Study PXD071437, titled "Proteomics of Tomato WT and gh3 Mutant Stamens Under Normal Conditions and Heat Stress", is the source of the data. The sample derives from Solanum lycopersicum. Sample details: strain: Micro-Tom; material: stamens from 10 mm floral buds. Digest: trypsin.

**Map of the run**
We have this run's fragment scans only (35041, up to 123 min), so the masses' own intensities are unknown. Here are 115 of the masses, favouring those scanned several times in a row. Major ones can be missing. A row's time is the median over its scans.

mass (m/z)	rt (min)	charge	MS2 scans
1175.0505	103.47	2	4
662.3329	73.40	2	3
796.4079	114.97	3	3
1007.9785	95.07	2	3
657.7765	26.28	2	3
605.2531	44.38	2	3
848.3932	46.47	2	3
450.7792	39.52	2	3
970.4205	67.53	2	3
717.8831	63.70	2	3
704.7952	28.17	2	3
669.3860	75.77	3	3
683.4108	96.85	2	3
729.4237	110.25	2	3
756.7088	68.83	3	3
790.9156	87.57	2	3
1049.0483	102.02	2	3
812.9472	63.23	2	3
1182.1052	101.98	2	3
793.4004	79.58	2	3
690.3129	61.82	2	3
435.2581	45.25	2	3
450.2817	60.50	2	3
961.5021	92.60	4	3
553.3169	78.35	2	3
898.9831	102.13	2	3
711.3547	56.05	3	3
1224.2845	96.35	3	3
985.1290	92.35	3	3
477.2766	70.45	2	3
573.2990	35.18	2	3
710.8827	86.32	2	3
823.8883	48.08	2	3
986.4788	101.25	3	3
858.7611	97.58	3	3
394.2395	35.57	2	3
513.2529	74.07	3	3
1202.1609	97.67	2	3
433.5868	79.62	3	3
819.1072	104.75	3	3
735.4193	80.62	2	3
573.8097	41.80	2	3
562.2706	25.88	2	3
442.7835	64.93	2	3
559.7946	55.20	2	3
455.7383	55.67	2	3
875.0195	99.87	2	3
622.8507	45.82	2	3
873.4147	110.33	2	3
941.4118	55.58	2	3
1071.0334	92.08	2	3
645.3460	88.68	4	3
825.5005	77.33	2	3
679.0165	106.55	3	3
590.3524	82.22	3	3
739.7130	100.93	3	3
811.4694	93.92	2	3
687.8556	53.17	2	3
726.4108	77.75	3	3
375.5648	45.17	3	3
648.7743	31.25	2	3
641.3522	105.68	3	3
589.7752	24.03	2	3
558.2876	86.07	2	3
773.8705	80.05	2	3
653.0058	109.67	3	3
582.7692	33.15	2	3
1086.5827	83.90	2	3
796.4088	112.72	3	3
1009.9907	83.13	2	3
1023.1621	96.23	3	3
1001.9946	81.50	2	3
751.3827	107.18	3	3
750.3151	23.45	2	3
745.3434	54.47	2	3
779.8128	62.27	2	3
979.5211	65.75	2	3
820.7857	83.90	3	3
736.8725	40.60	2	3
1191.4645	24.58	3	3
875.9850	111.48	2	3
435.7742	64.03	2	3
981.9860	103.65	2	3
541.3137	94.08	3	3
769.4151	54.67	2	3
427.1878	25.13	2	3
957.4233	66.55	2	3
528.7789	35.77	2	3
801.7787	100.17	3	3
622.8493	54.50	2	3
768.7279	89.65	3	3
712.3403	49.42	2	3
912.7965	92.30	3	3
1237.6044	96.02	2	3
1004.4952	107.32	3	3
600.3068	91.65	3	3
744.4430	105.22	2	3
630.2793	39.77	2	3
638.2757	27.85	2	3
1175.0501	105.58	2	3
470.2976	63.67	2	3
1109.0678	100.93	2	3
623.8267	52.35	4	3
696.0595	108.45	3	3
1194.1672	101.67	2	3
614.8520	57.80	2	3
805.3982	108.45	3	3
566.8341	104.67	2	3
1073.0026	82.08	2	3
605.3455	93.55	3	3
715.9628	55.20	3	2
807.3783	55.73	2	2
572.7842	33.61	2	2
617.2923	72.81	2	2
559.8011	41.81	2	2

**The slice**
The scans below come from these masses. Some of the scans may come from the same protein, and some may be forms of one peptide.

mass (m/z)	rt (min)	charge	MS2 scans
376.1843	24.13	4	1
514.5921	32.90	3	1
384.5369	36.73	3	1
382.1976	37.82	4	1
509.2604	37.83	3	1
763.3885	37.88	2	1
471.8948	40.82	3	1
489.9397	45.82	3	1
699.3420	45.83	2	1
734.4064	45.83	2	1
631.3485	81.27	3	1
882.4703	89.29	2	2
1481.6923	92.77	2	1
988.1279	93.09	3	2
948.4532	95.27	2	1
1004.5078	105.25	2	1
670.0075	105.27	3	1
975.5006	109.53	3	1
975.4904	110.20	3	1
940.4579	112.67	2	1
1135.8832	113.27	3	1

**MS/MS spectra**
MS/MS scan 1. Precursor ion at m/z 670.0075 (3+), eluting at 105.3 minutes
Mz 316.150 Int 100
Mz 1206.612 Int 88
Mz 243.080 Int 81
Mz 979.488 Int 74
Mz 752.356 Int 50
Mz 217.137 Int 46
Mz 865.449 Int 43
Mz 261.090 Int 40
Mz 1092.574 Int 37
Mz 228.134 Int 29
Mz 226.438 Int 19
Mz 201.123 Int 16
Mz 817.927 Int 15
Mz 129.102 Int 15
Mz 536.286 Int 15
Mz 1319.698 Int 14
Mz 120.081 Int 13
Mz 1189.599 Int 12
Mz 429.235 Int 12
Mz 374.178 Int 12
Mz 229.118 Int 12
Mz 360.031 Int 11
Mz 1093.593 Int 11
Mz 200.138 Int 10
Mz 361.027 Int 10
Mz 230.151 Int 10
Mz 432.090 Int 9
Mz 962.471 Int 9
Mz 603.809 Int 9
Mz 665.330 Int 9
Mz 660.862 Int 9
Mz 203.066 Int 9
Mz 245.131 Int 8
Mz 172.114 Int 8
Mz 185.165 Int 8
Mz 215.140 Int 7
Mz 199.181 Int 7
Top candidate: [Acetyl]-SMISDLINLNLSEC[Carbamidomethyl]TKK (0.99)
Source protein: Glutamine synthetase (LOC101261030, A0A3Q7GIP0)
Peak assignments: 316.150 is ISD internal, 1206.612 is y10, 243.080 is b2-H2O, 979.488 is y8, 752.356 is y6, 217.137 is MI-CO internal, 865.449 is y7, 261.090 is b2, 1092.574 is y9, 228.134 is IN internal, 201.123 is IS internal, 817.927 is y14++, 129.102 is y1-H2O, 536.286 is y4, 1319.698 is y11, 1189.599 is y10-NH3, 429.235 is ISDL internal, 374.178 is b3, 229.118 is DL internal, 200.138 is IN-CO internal, 230.151 is TK internal, 962.471 is y8-NH3, 603.809 is y10++, 665.330 is y5, 203.066 is SD internal, 245.131 is MI internal

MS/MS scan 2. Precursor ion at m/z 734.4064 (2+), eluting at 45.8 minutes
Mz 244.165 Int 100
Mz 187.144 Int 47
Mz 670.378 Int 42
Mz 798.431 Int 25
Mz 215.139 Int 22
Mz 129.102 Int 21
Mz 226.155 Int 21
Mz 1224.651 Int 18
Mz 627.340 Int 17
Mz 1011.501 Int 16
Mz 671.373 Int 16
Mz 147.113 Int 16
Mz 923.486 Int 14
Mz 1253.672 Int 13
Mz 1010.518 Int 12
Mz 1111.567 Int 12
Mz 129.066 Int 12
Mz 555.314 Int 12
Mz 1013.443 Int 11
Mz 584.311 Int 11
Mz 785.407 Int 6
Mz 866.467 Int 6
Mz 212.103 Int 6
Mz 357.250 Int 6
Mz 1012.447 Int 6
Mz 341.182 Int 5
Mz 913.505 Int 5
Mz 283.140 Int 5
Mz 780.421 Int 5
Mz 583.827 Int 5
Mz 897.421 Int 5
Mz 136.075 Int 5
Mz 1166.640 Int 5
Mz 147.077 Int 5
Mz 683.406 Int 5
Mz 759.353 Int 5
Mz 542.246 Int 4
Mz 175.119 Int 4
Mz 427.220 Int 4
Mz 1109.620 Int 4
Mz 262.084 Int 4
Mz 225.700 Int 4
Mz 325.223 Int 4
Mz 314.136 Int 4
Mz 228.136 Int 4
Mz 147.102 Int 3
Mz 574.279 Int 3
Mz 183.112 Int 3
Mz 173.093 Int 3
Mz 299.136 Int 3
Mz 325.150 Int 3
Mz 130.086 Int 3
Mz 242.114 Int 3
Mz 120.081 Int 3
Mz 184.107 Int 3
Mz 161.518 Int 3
Top candidate: TLSGPVKDPSELPK (0.99)
Source protein: Glutamine synthetase (LOC101261030, A0A3Q7GIP0)
Peak assignments: 244.165 is y2, 187.144 is a2, 670.378 is y6, 798.431 is b8, 215.139 is b2, 129.102 is y1-H2O, 226.155 is y2-H2O, 1224.651 is b12, 627.340 is y12++, 147.113 is y1, 1253.672 is y12, 1111.567 is b11, 555.314 is b6, 785.407 is y7, 357.250 is y3, 341.182 is b4-H2O, 913.505 is y8, 780.421 is b8-H2O, 583.827 is y11++, 1166.640 is y11, 683.406 is b7, 427.220 is PSEL internal, 1109.620 is y10, 325.223 is PVK internal, 314.136 is PSE internal, 130.086 is y1-NH3, 242.114 is SGP internal

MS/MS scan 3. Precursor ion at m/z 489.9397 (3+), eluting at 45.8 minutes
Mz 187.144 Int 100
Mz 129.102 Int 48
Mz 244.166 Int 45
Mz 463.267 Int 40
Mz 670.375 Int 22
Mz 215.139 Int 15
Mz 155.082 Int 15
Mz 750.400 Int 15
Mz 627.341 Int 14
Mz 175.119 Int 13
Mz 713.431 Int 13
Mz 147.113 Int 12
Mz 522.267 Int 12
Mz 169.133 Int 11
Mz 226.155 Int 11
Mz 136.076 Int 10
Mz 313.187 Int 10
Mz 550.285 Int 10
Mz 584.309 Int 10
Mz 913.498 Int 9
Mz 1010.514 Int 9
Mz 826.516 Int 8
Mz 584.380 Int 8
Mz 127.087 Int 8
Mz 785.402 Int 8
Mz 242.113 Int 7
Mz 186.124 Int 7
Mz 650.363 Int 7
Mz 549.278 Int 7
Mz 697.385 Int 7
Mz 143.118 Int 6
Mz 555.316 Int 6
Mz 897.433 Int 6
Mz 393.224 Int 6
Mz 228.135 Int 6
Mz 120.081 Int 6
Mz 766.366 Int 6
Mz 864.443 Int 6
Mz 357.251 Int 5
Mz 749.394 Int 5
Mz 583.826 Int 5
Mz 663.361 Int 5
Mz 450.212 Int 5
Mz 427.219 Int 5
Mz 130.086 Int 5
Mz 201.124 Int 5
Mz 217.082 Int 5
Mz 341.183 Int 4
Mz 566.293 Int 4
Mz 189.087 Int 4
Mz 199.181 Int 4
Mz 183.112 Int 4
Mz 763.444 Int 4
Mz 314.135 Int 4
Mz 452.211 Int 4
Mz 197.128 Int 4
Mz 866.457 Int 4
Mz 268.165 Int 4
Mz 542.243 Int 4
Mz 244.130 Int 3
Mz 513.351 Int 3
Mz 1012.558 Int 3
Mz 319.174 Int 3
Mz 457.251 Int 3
Same neutral mass as scan 2, in a different charge state and at about the same time. Shared peaks include scan 2's y1, y2, y3, y6, y7, y8, y11++ and y12++.
Top candidate: TLSGPVKDPSELPK (0.99)
Source protein: Glutamine synthetase (LOC101261030, A0A3Q7GIP0)
Peak assignments: 187.144 is a2, 129.102 is y1-H2O, 244.166 is y2, 670.375 is y6, 215.139 is b2, 627.341 is y12++, 147.113 is y1, 226.155 is y2-H2O, 913.498 is y8, 785.402 is y7, 242.113 is SGP internal, 555.316 is b6, 357.251 is y3, 583.826 is y11++, 427.219 is PSEL internal, 130.086 is y1-NH3, 341.183 is b4-H2O, 314.135 is PSE internal, 197.128 is b2-H2O, 1012.558 is y9, 457.251 is y8++
Likely co-fragmented peptide: GPLEALRPK, 2+, precursor 490.80. Ions: 155.082 is b2, 268.165 is b3, 513.351 is y4, 713.431 is y6, 826.516 is y7

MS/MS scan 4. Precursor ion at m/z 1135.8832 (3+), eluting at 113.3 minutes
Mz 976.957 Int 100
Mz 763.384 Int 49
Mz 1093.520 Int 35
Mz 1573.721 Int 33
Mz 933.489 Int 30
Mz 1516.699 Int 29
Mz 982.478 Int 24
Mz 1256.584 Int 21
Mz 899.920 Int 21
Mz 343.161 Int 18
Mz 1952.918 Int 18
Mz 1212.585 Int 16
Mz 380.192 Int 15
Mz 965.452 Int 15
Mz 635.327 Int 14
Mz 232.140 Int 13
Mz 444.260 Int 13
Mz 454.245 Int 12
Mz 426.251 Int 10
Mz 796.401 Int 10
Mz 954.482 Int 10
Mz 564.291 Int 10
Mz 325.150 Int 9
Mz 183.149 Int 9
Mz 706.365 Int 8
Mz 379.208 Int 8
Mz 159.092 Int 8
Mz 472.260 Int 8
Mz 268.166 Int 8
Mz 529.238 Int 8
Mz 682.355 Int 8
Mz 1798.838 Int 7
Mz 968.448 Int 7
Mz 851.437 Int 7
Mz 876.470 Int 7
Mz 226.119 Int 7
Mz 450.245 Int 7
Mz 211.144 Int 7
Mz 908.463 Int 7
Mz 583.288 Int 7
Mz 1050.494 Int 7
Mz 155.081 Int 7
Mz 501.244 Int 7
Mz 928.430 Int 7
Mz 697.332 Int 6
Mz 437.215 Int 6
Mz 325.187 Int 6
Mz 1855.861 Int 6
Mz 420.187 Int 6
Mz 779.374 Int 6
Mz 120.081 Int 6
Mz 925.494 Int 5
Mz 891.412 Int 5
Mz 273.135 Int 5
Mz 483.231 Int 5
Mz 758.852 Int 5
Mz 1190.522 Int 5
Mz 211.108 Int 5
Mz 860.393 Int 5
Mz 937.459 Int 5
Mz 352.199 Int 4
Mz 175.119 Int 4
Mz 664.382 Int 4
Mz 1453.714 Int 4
Top candidate: EVNWPLGWPIGGFPGPQGPYYC[Carbamidomethyl]GIGAANAFGR (0.99)
Source protein: Glutamine synthetase (LOC101261030, A0A3Q7GIP0)
Peak assignments: 976.957 is y19++, 763.384 is y8, 1093.520 is y11, 1573.721 is y15, 933.489 is y10, 1516.699 is y14, 982.478 is b8, 1256.584 is y12, 899.920 is y17++, 343.161 is b3, 1952.918 is y19, 1212.585 is y24++, 380.192 is PGPQ internal, 965.452 is b8-NH3, 635.327 is y6, 232.140 is y2, 454.245 is WPLG internal, 796.401 is b7, 954.482 is a8, 564.291 is y5, 325.150 is b3-H2O, 183.149 is PL-CO internal, 706.365 is y7, 379.208 is y3, 159.092 is immonium W, 268.166 is PLG internal, 529.238 is b4, 1798.838 is y17, 968.448 is y19-NH3++, 876.470 is y9, 226.119 is PQ internal, 450.245 is y4, 211.144 is PL internal, 1050.494 is y20++, 155.081 is PG internal, 501.244 is a4, 928.430 is y18++, 437.215 is PGPQG internal, 325.187 is PIGG internal, 1855.861 is y18, 779.374 is b7-NH3, 120.081 is immonium F, 891.412 is y17-NH3++, 758.852 is y14++, 211.108 is b2-H2O, 175.119 is y1, 664.382 is PLGWPI internal, 1453.714 is b13

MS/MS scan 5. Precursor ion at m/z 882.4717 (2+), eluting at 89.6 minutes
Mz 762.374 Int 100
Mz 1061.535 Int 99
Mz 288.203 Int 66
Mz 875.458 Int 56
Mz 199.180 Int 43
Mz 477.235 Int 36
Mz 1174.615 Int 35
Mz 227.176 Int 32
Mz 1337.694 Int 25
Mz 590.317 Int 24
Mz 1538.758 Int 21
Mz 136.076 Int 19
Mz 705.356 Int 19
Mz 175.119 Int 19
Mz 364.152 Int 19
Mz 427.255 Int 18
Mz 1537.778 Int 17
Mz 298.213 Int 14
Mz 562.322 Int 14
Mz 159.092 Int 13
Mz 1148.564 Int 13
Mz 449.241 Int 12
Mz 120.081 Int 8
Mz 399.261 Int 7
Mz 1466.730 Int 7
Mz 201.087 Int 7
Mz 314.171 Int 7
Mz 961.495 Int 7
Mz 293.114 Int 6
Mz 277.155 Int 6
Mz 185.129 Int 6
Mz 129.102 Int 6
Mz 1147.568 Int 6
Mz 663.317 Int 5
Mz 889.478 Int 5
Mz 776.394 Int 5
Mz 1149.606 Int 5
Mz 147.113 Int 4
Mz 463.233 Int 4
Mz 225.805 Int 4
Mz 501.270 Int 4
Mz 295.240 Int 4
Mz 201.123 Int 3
Top candidate: IIAEYIWIGGSGTDLR (0.99)
Source protein: Glutamine synthetase (LOC101261030, A0A3Q7GIP0)
Peak assignments: 762.374 is y8, 1061.535 is y10, 288.203 is y2, 875.458 is y9, 199.180 is a2, 477.235 is IAEY internal, 1174.615 is y11, 227.176 is b2, 1337.694 is y12, 590.317 is b5, 136.076 is immonium Y, 705.356 is y7, 175.119 is y1, 364.152 is AEY internal, 427.255 is b4, 1537.778 is y14, 298.213 is b3, 562.322 is a5, 159.092 is immonium W, 399.261 is a4, 1466.730 is y13, 201.087 is AE internal, 314.171 is IAE internal, 293.114 is EY internal, 277.155 is YI internal, 185.129 is IA internal, 889.478 is b7, 463.233 is YIW internal

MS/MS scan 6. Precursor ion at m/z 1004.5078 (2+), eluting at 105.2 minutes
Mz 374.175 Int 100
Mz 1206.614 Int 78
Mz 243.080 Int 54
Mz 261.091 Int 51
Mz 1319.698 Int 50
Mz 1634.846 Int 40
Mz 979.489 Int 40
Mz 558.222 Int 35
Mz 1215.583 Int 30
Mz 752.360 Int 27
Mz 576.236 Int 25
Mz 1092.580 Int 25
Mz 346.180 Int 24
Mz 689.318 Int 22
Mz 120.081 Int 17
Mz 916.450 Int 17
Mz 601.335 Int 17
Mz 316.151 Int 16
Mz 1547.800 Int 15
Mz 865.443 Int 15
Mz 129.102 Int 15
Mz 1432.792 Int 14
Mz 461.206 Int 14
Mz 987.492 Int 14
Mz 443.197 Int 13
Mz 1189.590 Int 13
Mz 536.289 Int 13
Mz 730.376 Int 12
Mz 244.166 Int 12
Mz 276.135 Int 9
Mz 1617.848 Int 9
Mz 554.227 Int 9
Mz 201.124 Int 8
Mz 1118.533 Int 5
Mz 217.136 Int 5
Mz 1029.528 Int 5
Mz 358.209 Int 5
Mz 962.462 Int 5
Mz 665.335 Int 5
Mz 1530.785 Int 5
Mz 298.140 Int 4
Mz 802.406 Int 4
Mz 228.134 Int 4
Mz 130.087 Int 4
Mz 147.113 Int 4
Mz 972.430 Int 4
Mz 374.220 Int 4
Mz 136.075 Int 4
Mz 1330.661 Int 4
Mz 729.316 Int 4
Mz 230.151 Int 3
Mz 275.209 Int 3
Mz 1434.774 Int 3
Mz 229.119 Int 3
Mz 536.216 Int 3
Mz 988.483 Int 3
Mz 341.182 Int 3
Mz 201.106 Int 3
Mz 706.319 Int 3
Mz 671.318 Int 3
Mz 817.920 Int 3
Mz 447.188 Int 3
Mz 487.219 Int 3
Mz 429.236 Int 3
The same neutral mass as scan 1, in a different charge state and at about the same time. Shared peaks include that scan's y5, y6, y7, y8, y9, y10, y11 and y14++.
Top candidate: [Acetyl]-SMISDLINLNLSEC[Carbamidomethyl]TKK (0.99)
Source protein: Glutamine synthetase (LOC101261030, A0A3Q7GIP0)
Peak assignments: 374.175 is b3, 1206.614 is y10, 243.080 is b2-H2O, 261.091 is b2, 1319.698 is y11, 1634.846 is y14, 979.489 is y8, 558.222 is b5-H2O, 752.360 is y6, 576.236 is b5, 1092.580 is y9, 346.180 is a3, 689.318 is b6, 916.450 is b8, 316.151 is ISD internal, 1547.800 is y13, 865.443 is y7, 129.102 is y1-H2O, 1432.792 is y12, 461.206 is b4, 443.197 is b4-H2O, 1189.590 is y10-NH3, 536.289 is y4, 201.124 is IS internal, 1029.528 is b9, 962.462 is y8-NH3, 665.335 is y5, 1530.785 is y13-NH3, 298.140 is ISD-H2O internal, 802.406 is b7, 228.134 is IN internal, 130.087 is y1-NH3, 147.113 is y1, 230.151 is TK internal, 275.209 is y2, 229.119 is DL internal, 671.318 is b6-H2O, 817.920 is y14++, 447.188 is MISD internal, 429.236 is ISDL internal

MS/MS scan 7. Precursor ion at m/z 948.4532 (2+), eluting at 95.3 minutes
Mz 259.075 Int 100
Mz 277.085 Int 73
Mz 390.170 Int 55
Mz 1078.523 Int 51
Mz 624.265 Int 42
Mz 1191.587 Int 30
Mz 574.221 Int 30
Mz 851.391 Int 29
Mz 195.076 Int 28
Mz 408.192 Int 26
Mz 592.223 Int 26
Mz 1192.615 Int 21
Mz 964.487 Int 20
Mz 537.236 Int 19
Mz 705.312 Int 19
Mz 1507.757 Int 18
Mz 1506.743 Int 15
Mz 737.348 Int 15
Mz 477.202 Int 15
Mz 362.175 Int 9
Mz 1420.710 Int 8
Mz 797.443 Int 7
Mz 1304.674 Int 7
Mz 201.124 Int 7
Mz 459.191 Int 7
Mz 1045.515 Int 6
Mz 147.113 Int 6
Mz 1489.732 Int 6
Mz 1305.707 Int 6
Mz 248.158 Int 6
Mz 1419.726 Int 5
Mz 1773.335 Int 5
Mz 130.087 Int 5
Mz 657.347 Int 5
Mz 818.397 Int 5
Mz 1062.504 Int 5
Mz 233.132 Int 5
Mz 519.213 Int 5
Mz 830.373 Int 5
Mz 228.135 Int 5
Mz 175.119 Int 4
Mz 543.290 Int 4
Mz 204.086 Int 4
Top candidate: [Acetyl]-SM[Oxidation]ISDLINLNLSEC[Carbamidomethyl]TK (0.90)
Source protein: Glutamine synthetase (LOC101261030, A0A3Q7GIP0)
Peak assignments: 259.075 is b2-H2O, 277.085 is b2, 390.170 is b3, 1078.523 is y9, 624.265 is y5, 1191.587 is y10, 574.221 is b5-H2O, 851.391 is y7, 408.192 is y3, 592.223 is b5, 964.487 is y8, 537.236 is y4, 705.312 is b6, 1507.757 is y13 isotope, 1506.743 is y13, 737.348 is y6, 477.202 is b4, 362.175 is a3, 1304.674 is y11, 201.124 is IS internal, 459.191 is b4-H2O, 1045.515 is b9, 147.113 is y1, 1489.732 is y13-NH3, 248.158 is y2, 1419.726 is y12, 130.087 is y1-NH3, 818.397 is b7, 519.213 is y4-H2O, 228.135 is IN internal

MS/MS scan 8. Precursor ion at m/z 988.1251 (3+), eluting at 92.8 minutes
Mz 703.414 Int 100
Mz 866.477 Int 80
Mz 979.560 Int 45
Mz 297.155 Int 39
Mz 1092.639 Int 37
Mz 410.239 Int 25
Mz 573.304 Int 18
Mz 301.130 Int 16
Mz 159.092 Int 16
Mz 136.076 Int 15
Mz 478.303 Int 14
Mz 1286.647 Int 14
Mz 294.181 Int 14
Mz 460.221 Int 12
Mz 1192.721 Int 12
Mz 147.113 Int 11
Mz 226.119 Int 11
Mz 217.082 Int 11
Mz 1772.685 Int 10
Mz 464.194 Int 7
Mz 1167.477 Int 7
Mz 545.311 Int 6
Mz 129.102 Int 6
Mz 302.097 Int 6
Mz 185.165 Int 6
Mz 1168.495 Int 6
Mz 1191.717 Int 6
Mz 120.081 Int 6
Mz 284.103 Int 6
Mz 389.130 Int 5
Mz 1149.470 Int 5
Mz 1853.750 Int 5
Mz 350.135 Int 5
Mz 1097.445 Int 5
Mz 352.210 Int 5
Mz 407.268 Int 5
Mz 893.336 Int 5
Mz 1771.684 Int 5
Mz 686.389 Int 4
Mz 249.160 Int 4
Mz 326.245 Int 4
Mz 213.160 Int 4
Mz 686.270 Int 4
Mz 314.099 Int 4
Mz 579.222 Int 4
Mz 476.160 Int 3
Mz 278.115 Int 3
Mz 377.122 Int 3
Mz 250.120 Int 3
Top candidate: WNYDGSSTGQASGEDSEVILYPQAIFK (0.99)
Source protein: Glutamine synthetase (LOC101261030, A0A3Q7GIP0)
Peak assignments: 703.414 is y6, 866.477 is y7, 979.560 is y8, 297.155 is PQA internal, 1092.639 is y9, 410.239 is PQAI internal, 301.130 is b2, 159.092 is immonium W, 136.076 is immonium Y, 478.303 is y4, 294.181 is y2, 460.221 is YPQA internal, 147.113 is y1, 226.119 is PQ internal, 217.082 is SE internal, 464.194 is b3, 1167.477 is b11, 129.102 is y1-H2O, 302.097 is GED internal, 185.165 is VI-CO internal, 1191.717 is y10, 120.081 is immonium F, 284.103 is b2-NH3, 389.130 is SGED internal, 1149.470 is b11-H2O, 352.210 is y6++, 407.268 is y3, 893.336 is b8-H2O, 1771.684 is b17, 686.389 is y6-NH3, 326.245 is VIL internal, 213.160 is VI internal, 579.222 is b4, 278.115 is NY internal, 250.120 is NY-CO internal

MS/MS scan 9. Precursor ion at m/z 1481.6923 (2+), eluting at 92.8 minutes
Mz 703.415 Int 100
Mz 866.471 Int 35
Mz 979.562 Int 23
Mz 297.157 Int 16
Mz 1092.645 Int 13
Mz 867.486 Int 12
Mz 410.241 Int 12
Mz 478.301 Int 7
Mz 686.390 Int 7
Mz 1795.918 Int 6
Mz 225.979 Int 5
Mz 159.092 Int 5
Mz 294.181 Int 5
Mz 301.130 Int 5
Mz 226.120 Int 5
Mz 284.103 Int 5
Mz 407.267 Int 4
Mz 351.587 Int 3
The same neutral mass as scan 8, in a different charge state and at about the same time. Shared peaks include that scan's b2, y2, y3, y4, y6, y7, y8 and y9.
Top candidate: WNYDGSSTGQASGEDSEVILYPQAIFK (0.90)
Source protein: Glutamine synthetase (LOC101261030, A0A3Q7GIP0)
Peak assignments: 703.415 is y6, 866.471 is y7, 979.562 is y8, 297.157 is PQA internal, 1092.645 is y9, 410.241 is PQAI internal, 478.301 is y4, 686.390 is y6-NH3, 1795.918 is y16, 159.092 is immonium W, 294.181 is y2, 301.130 is b2, 226.120 is PQ internal, 284.103 is b2-NH3, 407.267 is y3

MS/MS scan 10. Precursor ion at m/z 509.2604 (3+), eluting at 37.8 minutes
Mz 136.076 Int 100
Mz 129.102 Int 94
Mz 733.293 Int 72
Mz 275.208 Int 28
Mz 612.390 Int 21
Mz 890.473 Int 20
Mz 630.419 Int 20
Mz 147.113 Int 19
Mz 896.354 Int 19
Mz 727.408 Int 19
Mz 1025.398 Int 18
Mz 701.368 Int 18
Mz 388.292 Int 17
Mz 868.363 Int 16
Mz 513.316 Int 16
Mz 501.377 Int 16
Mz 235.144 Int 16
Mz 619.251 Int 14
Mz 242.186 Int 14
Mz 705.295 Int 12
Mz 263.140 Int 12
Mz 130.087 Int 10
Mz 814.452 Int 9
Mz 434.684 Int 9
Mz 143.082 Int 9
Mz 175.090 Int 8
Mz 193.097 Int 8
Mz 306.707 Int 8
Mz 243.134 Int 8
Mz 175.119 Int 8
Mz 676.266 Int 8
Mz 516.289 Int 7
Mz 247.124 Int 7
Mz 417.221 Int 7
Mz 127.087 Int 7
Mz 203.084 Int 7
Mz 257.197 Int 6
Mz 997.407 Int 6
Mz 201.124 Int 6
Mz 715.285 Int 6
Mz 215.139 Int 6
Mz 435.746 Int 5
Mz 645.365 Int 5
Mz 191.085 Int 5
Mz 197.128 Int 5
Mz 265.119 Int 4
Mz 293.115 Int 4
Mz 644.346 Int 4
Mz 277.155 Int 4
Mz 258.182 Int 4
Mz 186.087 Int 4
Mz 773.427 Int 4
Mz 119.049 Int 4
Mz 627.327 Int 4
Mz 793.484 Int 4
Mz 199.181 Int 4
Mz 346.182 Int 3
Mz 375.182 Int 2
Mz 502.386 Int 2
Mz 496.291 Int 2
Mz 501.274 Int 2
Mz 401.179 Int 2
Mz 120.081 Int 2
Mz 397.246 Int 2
Top candidate: SMREDGGYEIIKK (0.99)
Source protein: Glutamine synthetase (LOC101261030, A0A3Q7GIP0)
Peak assignments: 136.076 is immonium Y, 129.102 is y1-H2O, 733.293 is b7, 275.208 is y2, 630.419 is y5, 147.113 is y1, 896.354 is b8, 1025.398 is b9, 388.292 is y3, 868.363 is a8, 501.377 is y4, 619.251 is b5, 242.186 is IK internal, 705.295 is a7, 130.087 is y1-NH3, 306.707 is y5-H2O++, 243.134 is EI internal, 676.266 is b6, 257.197 is y2-H2O, 997.407 is a9, 715.285 is b7-H2O, 215.139 is EI-CO internal, 191.085 is a2, 265.119 is YE-CO internal, 293.115 is YE internal, 258.182 is y2-NH3, 793.484 is y6, 375.182 is b3, 401.179 is RED internal, 397.246 is y6++

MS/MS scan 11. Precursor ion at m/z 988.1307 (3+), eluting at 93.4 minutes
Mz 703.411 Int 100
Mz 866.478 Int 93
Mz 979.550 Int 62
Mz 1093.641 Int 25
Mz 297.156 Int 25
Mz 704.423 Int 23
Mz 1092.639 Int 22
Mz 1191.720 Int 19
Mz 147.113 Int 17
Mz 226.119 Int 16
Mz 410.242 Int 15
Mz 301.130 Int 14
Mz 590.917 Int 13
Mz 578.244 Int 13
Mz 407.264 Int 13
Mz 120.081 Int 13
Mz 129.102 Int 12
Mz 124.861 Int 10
The same neutral mass as scan 9, at another charge. The peaks in common include that scan's b2, y3, y6, y7, y8 and y9.
Top candidate: WNYDGSSTGQASGEDSEVILYPQAIFK (0.90)
Source protein: Glutamine synthetase (LOC101261030, A0A3Q7GIP0)
Peak assignments: 703.411 is y6, 866.478 is y7, 979.550 is y8, 1093.641 is y9 isotope, 297.156 is PQA internal, 1092.639 is y9, 1191.720 is y10, 147.113 is y1, 226.119 is PQ internal, 410.242 is PQAI internal, 301.130 is b2, 407.264 is y3, 120.081 is immonium F, 129.102 is y1-H2O

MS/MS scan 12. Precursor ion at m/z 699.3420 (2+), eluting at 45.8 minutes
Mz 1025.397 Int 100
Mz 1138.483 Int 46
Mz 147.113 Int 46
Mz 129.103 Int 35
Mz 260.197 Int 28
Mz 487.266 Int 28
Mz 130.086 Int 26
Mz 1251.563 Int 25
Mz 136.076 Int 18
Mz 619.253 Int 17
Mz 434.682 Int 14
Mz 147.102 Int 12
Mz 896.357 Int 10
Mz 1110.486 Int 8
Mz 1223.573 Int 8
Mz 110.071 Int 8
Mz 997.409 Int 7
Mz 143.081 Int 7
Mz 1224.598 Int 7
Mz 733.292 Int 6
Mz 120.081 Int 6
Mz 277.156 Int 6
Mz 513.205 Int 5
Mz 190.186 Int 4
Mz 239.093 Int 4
Compared with scan 10, this peptide measures about 128.09 Da lighter. The peaks in common include scan 10's b5, b7, b8, b9 and y1. Moved by the same mass: scan 10's y3 to 260.197 (y2 here).
Top candidate: SMREDGGYEIIK (0.99)
Source protein: Glutamine synthetase (LOC101261030, A0A3Q7GIP0)
Peak assignments: 1025.397 is b9, 1138.483 is b10, 147.113 is y1, 129.103 is y1-H2O, 260.197 is y2, 130.086 is y1-NH3, 1251.563 is b11, 136.076 is immonium Y, 619.253 is b5, 896.357 is b8, 1110.486 is a10, 1223.573 is a11, 997.409 is a9, 733.292 is b7, 513.205 is b9++

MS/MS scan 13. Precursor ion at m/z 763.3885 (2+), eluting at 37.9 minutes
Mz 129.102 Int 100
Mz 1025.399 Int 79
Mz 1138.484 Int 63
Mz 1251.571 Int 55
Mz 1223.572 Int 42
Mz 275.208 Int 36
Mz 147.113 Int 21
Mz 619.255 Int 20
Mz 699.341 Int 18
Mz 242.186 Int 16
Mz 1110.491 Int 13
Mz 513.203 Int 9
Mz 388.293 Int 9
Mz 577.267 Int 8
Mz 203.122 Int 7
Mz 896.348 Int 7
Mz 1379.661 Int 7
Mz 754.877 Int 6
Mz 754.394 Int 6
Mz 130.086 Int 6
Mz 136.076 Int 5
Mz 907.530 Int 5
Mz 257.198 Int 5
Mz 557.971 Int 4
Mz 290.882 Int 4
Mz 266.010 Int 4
Same neutral mass as scan 10, in a different charge state and at about the same time. Recurring here: that scan's b5, b9, y1, y2 and y3.
Top candidate: SMREDGGYEIIKK (0.99)
Source protein: Glutamine synthetase (LOC101261030, A0A3Q7GIP0)
Peak assignments: 129.102 is y1-H2O, 1025.399 is b9, 1138.484 is b10, 1251.571 is b11, 1223.572 is a11, 275.208 is y2, 147.113 is y1, 619.255 is b5, 242.186 is IK internal, 1110.491 is a10, 513.203 is b9++, 388.293 is y3, 1379.661 is b12, 754.877 is p-NH3++, 130.086 is y1-NH3, 136.076 is immonium Y, 907.530 is y8, 257.198 is y2-H2O

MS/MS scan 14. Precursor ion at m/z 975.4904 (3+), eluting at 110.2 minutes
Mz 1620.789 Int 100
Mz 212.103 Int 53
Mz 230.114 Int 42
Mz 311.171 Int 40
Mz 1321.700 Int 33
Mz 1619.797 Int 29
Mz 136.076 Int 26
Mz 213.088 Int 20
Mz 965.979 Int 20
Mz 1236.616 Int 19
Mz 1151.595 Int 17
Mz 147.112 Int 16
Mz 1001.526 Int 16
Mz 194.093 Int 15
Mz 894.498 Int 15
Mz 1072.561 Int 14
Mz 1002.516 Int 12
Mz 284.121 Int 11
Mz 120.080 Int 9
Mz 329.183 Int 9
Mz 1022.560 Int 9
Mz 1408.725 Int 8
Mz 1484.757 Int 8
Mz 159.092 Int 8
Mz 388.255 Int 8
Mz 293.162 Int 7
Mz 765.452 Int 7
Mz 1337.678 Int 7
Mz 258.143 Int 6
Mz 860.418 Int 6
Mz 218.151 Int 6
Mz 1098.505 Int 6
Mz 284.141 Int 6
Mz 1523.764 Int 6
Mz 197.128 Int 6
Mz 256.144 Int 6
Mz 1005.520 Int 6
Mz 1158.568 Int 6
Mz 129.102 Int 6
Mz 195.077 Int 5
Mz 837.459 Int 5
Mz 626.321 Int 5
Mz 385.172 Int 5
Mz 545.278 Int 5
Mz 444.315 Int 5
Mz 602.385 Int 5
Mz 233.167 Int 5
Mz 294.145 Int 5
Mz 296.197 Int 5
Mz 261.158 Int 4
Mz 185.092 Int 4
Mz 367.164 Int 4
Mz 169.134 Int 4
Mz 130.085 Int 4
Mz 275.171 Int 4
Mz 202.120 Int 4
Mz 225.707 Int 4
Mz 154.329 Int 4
Top candidate: IFSNPVVAAEEPWYGIEQEYTLLQK (0.90)
Source protein: Glutamine synthetase (LOC101261030, A0A3Q7GIP0)
Peak assignments: 311.171 is NPV internal, 1321.700 is y11, 136.076 is immonium Y, 1236.616 is b12-H2O, 1151.595 is y9, 147.112 is y1, 894.498 is y7, 120.080 is immonium F, 1022.560 is y8, 1484.757 is y12, 159.092 is immonium W, 388.255 is y3, 765.452 is y6, 258.143 is y2-NH3, 1005.520 is y8-NH3, 129.102 is y1-H2O, 602.385 is y5, 233.167 is a2, 296.197 is PVV internal, 261.158 is b2, 130.085 is y1-NH3, 275.171 is y2

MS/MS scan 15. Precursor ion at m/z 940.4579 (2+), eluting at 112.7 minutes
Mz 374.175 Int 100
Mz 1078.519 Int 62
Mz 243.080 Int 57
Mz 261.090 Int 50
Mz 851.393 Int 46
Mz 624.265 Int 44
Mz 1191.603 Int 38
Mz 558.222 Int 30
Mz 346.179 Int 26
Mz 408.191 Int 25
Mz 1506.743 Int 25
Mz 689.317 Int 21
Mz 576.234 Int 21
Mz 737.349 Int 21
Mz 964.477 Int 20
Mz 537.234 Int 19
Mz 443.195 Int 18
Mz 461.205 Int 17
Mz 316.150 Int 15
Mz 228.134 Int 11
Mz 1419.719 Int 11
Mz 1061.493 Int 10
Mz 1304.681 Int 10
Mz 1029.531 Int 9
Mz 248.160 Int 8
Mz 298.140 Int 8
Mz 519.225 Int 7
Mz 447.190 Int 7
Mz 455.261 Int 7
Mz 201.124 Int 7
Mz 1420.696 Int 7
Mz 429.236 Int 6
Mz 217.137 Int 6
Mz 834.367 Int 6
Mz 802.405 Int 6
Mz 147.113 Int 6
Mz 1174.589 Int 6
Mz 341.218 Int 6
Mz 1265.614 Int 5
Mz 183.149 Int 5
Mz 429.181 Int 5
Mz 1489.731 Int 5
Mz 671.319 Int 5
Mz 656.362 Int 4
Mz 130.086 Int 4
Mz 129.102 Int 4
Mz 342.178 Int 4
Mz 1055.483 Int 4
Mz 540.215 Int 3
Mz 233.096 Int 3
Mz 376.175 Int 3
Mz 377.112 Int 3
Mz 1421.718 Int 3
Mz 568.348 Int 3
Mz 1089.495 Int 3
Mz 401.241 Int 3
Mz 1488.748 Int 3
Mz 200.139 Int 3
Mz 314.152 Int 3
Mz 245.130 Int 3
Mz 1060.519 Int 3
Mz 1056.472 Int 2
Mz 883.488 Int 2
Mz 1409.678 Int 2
Against scan 7, the neutral mass is about 15.99 Da lighter. Recurring here: scan 7's y6, y7, y8, y9, y10, y11, y12 and y13. Shifted by that mass: scan 7's b2 to 261.090, b3 to 374.175, b4 to 461.205, b5 to 576.234, b6 to 689.317.
Top candidate: [Acetyl]-SMISDLINLNLSEC[Carbamidomethyl]TK (0.99)
Source protein: Glutamine synthetase (LOC101261030, A0A3Q7GIP0)
Peak assignments: 374.175 is b3, 1078.519 is y9, 243.080 is b2-H2O, 261.090 is b2, 851.393 is y7, 624.265 is y5, 1191.603 is y10, 558.222 is b5-H2O, 346.179 is a3, 408.191 is y3, 1506.743 is y13, 689.317 is b6, 576.234 is b5, 737.349 is y6, 964.477 is y8, 537.234 is y4, 443.195 is b4-H2O, 461.205 is b4, 316.150 is ISD internal, 228.134 is IN internal, 1419.719 is y12, 1061.493 is y9-NH3, 1304.681 is y11, 1029.531 is b9, 248.160 is y2, 298.140 is ISD-H2O internal, 519.225 is y4-H2O, 447.190 is MISD internal, 455.261 is INLN internal, 201.124 is IS internal, 429.236 is ISDL internal, 217.137 is MI-CO internal, 834.367 is y7-NH3, 802.405 is b7, 147.113 is y1, 341.218 is LIN internal, 1489.731 is y13-NH3, 130.086 is y1-NH3, 129.102 is y1-H2O, 342.178 is NLN internal, 233.096 is a2, 377.112 is SEC[Carbamidomethyl] internal, 1488.748 is y13-H2O, 200.139 is IN-CO internal, 245.130 is MI internal

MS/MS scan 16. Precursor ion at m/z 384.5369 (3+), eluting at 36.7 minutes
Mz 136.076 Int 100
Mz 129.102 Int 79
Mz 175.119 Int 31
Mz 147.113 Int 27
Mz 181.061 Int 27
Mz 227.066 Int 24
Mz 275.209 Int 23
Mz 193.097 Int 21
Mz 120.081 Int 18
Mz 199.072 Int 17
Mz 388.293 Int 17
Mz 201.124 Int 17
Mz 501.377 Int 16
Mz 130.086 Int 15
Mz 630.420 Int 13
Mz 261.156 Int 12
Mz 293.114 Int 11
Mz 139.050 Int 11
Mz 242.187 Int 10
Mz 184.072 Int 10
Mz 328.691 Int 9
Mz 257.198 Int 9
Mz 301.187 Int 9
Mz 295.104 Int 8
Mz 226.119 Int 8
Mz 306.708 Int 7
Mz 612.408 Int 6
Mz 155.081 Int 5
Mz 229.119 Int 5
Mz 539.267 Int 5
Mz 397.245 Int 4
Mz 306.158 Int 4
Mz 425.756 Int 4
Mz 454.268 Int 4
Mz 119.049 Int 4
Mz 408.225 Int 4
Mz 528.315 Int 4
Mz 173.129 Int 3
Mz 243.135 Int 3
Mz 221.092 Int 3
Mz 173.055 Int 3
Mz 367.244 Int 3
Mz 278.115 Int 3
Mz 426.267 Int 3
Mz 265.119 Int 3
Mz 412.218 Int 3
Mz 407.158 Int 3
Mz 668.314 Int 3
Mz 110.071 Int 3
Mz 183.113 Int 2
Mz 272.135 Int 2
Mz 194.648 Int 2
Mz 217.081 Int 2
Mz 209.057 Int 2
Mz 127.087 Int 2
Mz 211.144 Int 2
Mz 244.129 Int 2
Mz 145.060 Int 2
Compared with scan 10, this peptide measures about 374.17 Da lighter. Shared peaks include that scan's y1, y2, y3, y4, y5 and y6++.
Top candidate: EDGGYEIIKK (0.99)
Source protein: Glutamine synthetase (LOC101261030, A0A3Q7GIP0)
Peak assignments: 136.076 is immonium Y, 129.102 is y1-H2O, 147.113 is y1, 227.066 is b2-H2O, 275.209 is y2, 193.097 is GY-CO internal, 388.293 is y3, 501.377 is y4, 130.086 is y1-NH3, 630.420 is y5, 293.114 is YE internal, 242.187 is IK internal, 257.198 is y2-H2O, 306.708 is y5-H2O++, 612.408 is y5-H2O, 397.245 is y6++, 425.756 is y7++, 454.268 is y8++, 243.135 is EI internal, 221.092 is GY internal, 173.055 is DG internal, 278.115 is GGY internal, 265.119 is YE-CO internal, 407.158 is GGYE internal, 194.648 is y3++, 217.081 is a2, 145.060 is DG-CO internal

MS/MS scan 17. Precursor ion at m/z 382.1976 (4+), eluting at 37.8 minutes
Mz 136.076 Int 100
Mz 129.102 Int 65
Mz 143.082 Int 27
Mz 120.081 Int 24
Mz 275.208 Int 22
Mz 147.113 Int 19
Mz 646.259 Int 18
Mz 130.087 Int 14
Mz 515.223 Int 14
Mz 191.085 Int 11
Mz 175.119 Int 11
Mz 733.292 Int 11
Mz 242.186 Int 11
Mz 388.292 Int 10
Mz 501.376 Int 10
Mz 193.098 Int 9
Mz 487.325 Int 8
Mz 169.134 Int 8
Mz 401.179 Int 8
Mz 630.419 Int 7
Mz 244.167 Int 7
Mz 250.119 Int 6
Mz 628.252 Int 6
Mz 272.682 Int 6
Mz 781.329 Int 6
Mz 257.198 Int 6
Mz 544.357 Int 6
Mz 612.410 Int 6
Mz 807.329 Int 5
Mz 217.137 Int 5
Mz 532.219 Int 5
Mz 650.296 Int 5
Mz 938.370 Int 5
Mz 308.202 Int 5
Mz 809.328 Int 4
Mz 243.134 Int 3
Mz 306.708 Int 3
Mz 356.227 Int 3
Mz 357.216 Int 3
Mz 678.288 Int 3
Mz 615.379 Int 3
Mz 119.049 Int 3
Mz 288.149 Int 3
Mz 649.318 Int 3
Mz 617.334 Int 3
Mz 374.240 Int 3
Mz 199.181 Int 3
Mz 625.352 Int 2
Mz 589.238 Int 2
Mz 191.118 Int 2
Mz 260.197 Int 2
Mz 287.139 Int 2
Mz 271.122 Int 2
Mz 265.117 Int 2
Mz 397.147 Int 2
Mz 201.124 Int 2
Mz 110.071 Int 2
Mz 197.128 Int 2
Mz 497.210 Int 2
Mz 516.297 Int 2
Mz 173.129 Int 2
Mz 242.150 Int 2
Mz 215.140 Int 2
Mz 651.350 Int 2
The same neutral mass as scan 13, in a different charge state and at about the same time. The peaks in common include scan 13's y1, y2 and y3.
Top candidate: SMREDGGYEIIKK (0.99)
Source protein: Glutamine synthetase (LOC101261030, A0A3Q7GIP0)
Peak assignments: 136.076 is immonium Y, 129.102 is y1-H2O, 275.208 is y2, 147.113 is y1, 130.087 is y1-NH3, 191.085 is a2, 733.292 is b7, 388.292 is y3, 501.376 is y4, 401.179 is RED internal, 630.419 is y5, 257.198 is y2-H2O, 612.410 is y5-H2O, 532.219 is MRED internal, 306.708 is y5-H2O++

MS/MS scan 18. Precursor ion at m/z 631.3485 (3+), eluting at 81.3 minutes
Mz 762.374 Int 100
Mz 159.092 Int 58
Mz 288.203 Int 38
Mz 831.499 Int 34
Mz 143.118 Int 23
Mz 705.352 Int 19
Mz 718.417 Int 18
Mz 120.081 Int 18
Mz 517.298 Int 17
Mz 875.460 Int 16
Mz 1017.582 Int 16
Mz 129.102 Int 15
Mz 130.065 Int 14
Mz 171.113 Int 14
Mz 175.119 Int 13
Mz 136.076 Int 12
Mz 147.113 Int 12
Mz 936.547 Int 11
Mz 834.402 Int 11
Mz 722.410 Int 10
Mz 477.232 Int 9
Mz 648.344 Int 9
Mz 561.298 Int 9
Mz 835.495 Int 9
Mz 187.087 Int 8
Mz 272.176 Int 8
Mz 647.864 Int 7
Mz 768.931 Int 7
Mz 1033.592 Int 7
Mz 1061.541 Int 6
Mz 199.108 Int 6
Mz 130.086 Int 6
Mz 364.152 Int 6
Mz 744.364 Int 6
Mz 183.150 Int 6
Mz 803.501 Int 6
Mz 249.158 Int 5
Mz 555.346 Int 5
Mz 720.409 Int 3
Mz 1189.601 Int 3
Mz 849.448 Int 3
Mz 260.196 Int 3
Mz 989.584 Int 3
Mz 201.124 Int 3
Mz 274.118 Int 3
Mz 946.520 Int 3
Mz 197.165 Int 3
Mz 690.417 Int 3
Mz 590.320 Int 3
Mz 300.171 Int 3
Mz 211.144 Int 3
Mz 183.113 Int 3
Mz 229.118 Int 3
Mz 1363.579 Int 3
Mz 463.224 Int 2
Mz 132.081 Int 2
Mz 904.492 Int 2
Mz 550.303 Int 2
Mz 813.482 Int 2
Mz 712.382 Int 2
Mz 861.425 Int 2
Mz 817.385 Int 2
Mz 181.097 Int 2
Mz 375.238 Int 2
Relative to scan 5, this peptide measures about 128.09 Da heavier. Shared peaks include scan 5's y1, y2, y7, y8, y9 and y10. Moved by the same mass: that scan's b4 to 555.346 (b5 here), b5 to 718.417 (b6 here), b7 to 1017.582 (b8 here).
Top candidate: KIIAEYIWIGGSGTDLR (0.99)
Source protein: Glutamine synthetase (LOC101261030, A0A3Q7GIP0)
Peak assignments: 762.374 is y8, 159.092 is immonium W, 288.203 is y2, 831.499 is b7, 143.118 is IG-CO internal, 705.352 is y7, 718.417 is b6, 875.460 is y9, 1017.582 is b8, 171.113 is IG internal, 175.119 is y1, 136.076 is immonium Y, 477.232 is IAEY internal, 648.344 is y6, 561.298 is y5, 272.176 is IW-CO internal, 1061.541 is y10, 364.152 is AEY internal, 744.364 is y8-H2O, 803.501 is a7, 555.346 is b5, 989.584 is a8, 201.124 is DL-CO internal, 946.520 is p++, 690.417 is a6, 300.171 is IW internal, 229.118 is DL internal, 813.482 is b7-H2O
Likely co-fragmented peptide: GENKEYLPIEGLAAFNK, 3+, precursor 631.66. Ions: 147.113 is y1, 550.303 is y5, 720.409 is y7, 834.402 is b7, 849.448 is y8

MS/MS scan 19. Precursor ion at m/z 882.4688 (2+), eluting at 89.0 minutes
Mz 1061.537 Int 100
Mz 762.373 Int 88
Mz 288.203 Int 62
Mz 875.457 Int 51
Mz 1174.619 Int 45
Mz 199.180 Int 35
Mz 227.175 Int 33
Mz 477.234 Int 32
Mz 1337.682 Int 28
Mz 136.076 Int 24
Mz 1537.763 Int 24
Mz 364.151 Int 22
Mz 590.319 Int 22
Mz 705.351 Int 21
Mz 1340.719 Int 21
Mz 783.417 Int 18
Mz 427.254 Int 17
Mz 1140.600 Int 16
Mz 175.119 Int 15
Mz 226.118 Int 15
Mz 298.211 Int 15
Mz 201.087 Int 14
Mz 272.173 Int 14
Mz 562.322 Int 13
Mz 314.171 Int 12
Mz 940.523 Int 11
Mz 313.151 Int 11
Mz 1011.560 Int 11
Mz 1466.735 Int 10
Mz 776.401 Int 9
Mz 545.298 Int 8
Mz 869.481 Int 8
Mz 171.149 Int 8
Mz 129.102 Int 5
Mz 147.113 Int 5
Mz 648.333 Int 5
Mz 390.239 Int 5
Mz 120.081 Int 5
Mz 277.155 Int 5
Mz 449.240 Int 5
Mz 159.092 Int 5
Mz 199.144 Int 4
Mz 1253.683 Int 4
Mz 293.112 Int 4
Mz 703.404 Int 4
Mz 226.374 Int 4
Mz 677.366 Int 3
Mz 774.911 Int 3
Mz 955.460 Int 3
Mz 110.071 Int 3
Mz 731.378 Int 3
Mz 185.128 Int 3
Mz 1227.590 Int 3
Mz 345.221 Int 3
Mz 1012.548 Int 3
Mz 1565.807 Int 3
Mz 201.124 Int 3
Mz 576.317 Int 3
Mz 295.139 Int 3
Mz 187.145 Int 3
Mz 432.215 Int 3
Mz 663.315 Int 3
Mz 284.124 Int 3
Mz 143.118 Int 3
The same precursor as scan 5. Recurring here: that scan's y7, y8, y9, y10, y11, y12, y13 and y14.
Top candidate: IIAEYIWIGGSGTDLR (0.99)
Source protein: Glutamine synthetase (LOC101261030, A0A3Q7GIP0)
Peak assignments: 1061.537 is y10, 762.373 is y8, 288.203 is y2, 875.457 is y9, 1174.619 is y11, 199.180 is a2, 227.175 is b2, 477.234 is IAEY internal, 1337.682 is y12, 136.076 is immonium Y, 1537.763 is y14, 364.151 is AEY internal, 590.319 is b5, 705.351 is y7, 427.254 is b4, 175.119 is y1, 298.211 is b3, 201.087 is AE internal, 562.322 is a5, 314.171 is IAE internal, 1466.735 is y13, 648.333 is y6, 277.155 is YI internal, 159.092 is immonium W, 293.112 is EY internal, 703.404 is b6, 185.128 is IA internal, 576.317 is YIWI internal

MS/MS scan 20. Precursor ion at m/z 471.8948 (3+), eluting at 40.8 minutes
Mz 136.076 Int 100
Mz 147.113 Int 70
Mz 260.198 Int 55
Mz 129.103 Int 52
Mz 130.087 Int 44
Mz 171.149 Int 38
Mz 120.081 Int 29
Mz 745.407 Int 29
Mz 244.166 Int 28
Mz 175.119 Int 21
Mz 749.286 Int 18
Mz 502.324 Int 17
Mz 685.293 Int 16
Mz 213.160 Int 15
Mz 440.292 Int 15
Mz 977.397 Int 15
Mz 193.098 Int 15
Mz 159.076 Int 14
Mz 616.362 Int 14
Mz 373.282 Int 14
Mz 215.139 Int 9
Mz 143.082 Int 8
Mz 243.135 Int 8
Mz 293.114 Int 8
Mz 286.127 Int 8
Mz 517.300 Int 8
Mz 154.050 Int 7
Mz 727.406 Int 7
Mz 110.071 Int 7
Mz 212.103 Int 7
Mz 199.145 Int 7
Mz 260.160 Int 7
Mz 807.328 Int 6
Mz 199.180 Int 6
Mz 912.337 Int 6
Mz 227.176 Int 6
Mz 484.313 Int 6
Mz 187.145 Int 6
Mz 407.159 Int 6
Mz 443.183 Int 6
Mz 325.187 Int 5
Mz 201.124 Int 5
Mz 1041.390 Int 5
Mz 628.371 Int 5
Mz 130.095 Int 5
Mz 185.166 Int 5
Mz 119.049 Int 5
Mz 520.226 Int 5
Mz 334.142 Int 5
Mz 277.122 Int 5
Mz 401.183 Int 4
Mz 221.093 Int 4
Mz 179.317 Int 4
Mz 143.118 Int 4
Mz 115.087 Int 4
Against scan 12, this peptide measures about 15.99 Da heavier. Recurring here: that scan's y1 and y2. Shifted by that mass: that scan's b7 to 749.286, b8 to 912.337, b9 to 1041.390.
Top candidate: SM[Oxidation]REDGGYEIIK (0.99)
Source protein: Glutamine synthetase (LOC101261030, A0A3Q7GIP0)
Peak assignments: 136.076 is immonium Y, 147.113 is y1, 260.198 is y2, 129.103 is y1-H2O, 130.087 is y1-NH3, 749.286 is b7, 502.324 is y4, 685.293 is b7-CH4SO, 977.397 is b9-CH4SO, 193.098 is GY-CO internal, 373.282 is y3, 215.139 is EI-CO internal, 243.135 is EI internal, 293.114 is YE internal, 199.180 is II-CO internal, 912.337 is b8, 227.176 is II internal, 484.313 is y4-H2O, 187.145 is y3++, 407.159 is GGYE internal, 1041.390 is b9, 520.226 is b4, 221.093 is GY internal

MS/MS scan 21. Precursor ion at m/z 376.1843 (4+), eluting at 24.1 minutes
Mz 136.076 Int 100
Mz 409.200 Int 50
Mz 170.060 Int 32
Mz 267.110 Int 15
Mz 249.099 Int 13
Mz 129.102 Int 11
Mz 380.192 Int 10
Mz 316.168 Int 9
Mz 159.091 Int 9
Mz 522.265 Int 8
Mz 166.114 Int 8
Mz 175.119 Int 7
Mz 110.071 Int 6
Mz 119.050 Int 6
Top candidate: EHIAAYGEGNERR (0.99)
Source protein: Glutamine synthetase (LOC101261030, A0A3Q7GIP0)
Peak assignments: 136.076 is immonium Y, 409.200 is y7++, 267.110 is b2, 249.099 is b2-H2O, 380.192 is b3, 316.168 is y5++, 522.265 is b5, 166.114 is y2++, 175.119 is y1, 110.071 is immonium H

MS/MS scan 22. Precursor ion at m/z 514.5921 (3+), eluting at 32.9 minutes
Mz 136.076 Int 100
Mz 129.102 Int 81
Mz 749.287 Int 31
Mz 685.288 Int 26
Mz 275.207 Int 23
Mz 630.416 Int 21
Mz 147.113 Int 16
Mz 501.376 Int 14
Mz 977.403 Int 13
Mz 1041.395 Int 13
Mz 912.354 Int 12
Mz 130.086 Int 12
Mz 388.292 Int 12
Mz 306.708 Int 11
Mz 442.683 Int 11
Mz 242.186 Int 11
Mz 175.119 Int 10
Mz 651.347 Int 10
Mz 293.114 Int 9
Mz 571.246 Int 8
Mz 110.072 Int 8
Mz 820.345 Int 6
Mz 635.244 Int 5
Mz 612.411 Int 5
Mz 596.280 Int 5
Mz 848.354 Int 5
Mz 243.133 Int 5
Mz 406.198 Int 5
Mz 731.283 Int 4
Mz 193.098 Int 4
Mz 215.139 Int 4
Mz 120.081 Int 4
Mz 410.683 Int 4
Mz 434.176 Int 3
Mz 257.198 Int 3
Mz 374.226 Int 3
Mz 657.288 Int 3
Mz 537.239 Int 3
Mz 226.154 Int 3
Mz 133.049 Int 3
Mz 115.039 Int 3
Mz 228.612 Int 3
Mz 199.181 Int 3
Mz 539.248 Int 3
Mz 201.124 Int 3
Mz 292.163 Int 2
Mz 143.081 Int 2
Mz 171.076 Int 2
Relative to scan 13, this peptide measures about 15.99 Da heavier. The peaks in common include that scan's y1, y2 and y3. Moved by the same mass: scan 13's b5 to 635.244, b9 to 1041.395.
Top candidate: SM[Oxidation]REDGGYEIIKK (0.99)
Source protein: Glutamine synthetase (LOC101261030, A0A3Q7GIP0)
Peak assignments: 136.076 is immonium Y, 129.102 is y1-H2O, 749.287 is b7, 685.288 is b7-CH4SO, 275.207 is y2, 630.416 is y5, 147.113 is y1, 501.376 is y4, 1041.395 is b9, 912.354 is b8, 130.086 is y1-NH3, 388.292 is y3, 306.708 is y5-H2O++, 242.186 is IK internal, 293.114 is YE internal, 571.246 is b5-CH4SO, 635.244 is b5, 612.411 is y5-H2O, 848.354 is b8-CH4SO, 243.133 is EI internal, 406.198 is YEI internal, 731.283 is b7-H2O, 215.139 is EI-CO internal, 257.198 is y2-H2O, 171.076 is b2-CH4SO

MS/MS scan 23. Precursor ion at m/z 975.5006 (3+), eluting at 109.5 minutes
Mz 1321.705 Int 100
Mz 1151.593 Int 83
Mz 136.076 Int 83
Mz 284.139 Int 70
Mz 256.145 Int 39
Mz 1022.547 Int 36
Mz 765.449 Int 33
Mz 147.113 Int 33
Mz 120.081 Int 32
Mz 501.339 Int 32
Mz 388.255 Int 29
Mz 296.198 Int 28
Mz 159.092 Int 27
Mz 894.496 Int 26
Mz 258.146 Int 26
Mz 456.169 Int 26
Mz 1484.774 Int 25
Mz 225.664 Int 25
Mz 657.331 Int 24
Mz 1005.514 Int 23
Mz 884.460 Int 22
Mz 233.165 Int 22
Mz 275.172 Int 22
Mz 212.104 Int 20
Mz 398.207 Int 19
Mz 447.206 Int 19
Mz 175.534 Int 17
The same precursor as scan 14. The peaks in common include that scan's y2, y3, y6, y7, y8, y9, y11 and y12.
Top candidate: IFSNPVVAAEEPWYGIEQEYTLLQK (0.90)
Source protein: Glutamine synthetase (LOC101261030, A0A3Q7GIP0)
Peak assignments: 1321.705 is y11, 1151.593 is y9, 136.076 is immonium Y, 284.139 is PW internal, 256.145 is PW-CO internal, 1022.547 is y8, 765.449 is y6, 147.113 is y1, 120.081 is immonium F, 501.339 is y4, 388.255 is y3, 296.198 is PVV internal, 159.092 is immonium W, 894.496 is y7, 258.146 is y2-NH3, 1484.774 is y12, 1005.514 is y8-NH3, 884.460 is y14++, 233.165 is a2, 275.172 is y2, 212.104 is NP internal

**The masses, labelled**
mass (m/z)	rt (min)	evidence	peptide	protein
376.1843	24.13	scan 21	EHIAAYGEGNERR	Glutamine synthetase (A0A3Q7GIP0)
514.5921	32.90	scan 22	SM[Oxidation]REDGGYEIIKK	Glutamine synthetase (A0A3Q7GIP0)
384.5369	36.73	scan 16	EDGGYEIIKK	Glutamine synthetase (A0A3Q7GIP0)
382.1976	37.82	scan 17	SMREDGGYEIIKK	Glutamine synthetase (A0A3Q7GIP0)
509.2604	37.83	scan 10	SMREDGGYEIIKK	Glutamine synthetase (A0A3Q7GIP0)
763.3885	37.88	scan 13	SMREDGGYEIIKK	Glutamine synthetase (A0A3Q7GIP0)
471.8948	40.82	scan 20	SM[Oxidation]REDGGYEIIK	Glutamine synthetase (A0A3Q7GIP0)
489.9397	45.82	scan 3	TLSGPVKDPSELPK	Glutamine synthetase (A0A3Q7GIP0)
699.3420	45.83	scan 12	SMREDGGYEIIK	Glutamine synthetase (A0A3Q7GIP0)
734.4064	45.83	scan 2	TLSGPVKDPSELPK	Glutamine synthetase (A0A3Q7GIP0)
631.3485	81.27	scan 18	KIIAEYIWIGGSGTDLR	Glutamine synthetase (A0A3Q7GIP0)
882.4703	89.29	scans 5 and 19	IIAEYIWIGGSGTDLR	Glutamine synthetase (A0A3Q7GIP0)
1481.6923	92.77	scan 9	WNYDGSSTGQASGEDSEVILYPQAIFK	Glutamine synthetase (A0A3Q7GIP0)
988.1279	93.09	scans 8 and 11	WNYDGSSTGQASGEDSEVILYPQAIFK	Glutamine synthetase (A0A3Q7GIP0)
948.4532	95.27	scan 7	[Acetyl]-SM[Oxidation]ISDLINLNLSEC[Carbamidomethyl]TK	Glutamine synthetase (A0A3Q7GIP0)
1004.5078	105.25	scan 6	[Acetyl]-SMISDLINLNLSEC[Carbamidomethyl]TKK	Glutamine synthetase (A0A3Q7GIP0)
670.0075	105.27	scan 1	[Acetyl]-SMISDLINLNLSEC[Carbamidomethyl]TKK	Glutamine synthetase (A0A3Q7GIP0)
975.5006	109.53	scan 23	IFSNPVVAAEEPWYGIEQEYTLLQK	Glutamine synthetase (A0A3Q7GIP0)
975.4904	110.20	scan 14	IFSNPVVAAEEPWYGIEQEYTLLQK	Glutamine synthetase (A0A3Q7GIP0)
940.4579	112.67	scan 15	[Acetyl]-SMISDLINLNLSEC[Carbamidomethyl]TK	Glutamine synthetase (A0A3Q7GIP0)
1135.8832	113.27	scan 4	EVNWPLGWPIGGFPGPQGPYYC[Carbamidomethyl]GIGAANAFGR	Glutamine synthetase (A0A3Q7GIP0)

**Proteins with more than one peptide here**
- Scans 1, 2, 3, 4, 5, 6, 7, 8, 9, 10, 11, 12, 13, 14, 15, 16, 17, 18, 19, 20, 21, 22 and 23: 12 peptides of Glutamine synthetase (LOC101261030, A0A3Q7GIP0). These scans cover residues 2-34, 39-79, 113-169, 256-268 and 279-291 of its 356 residues.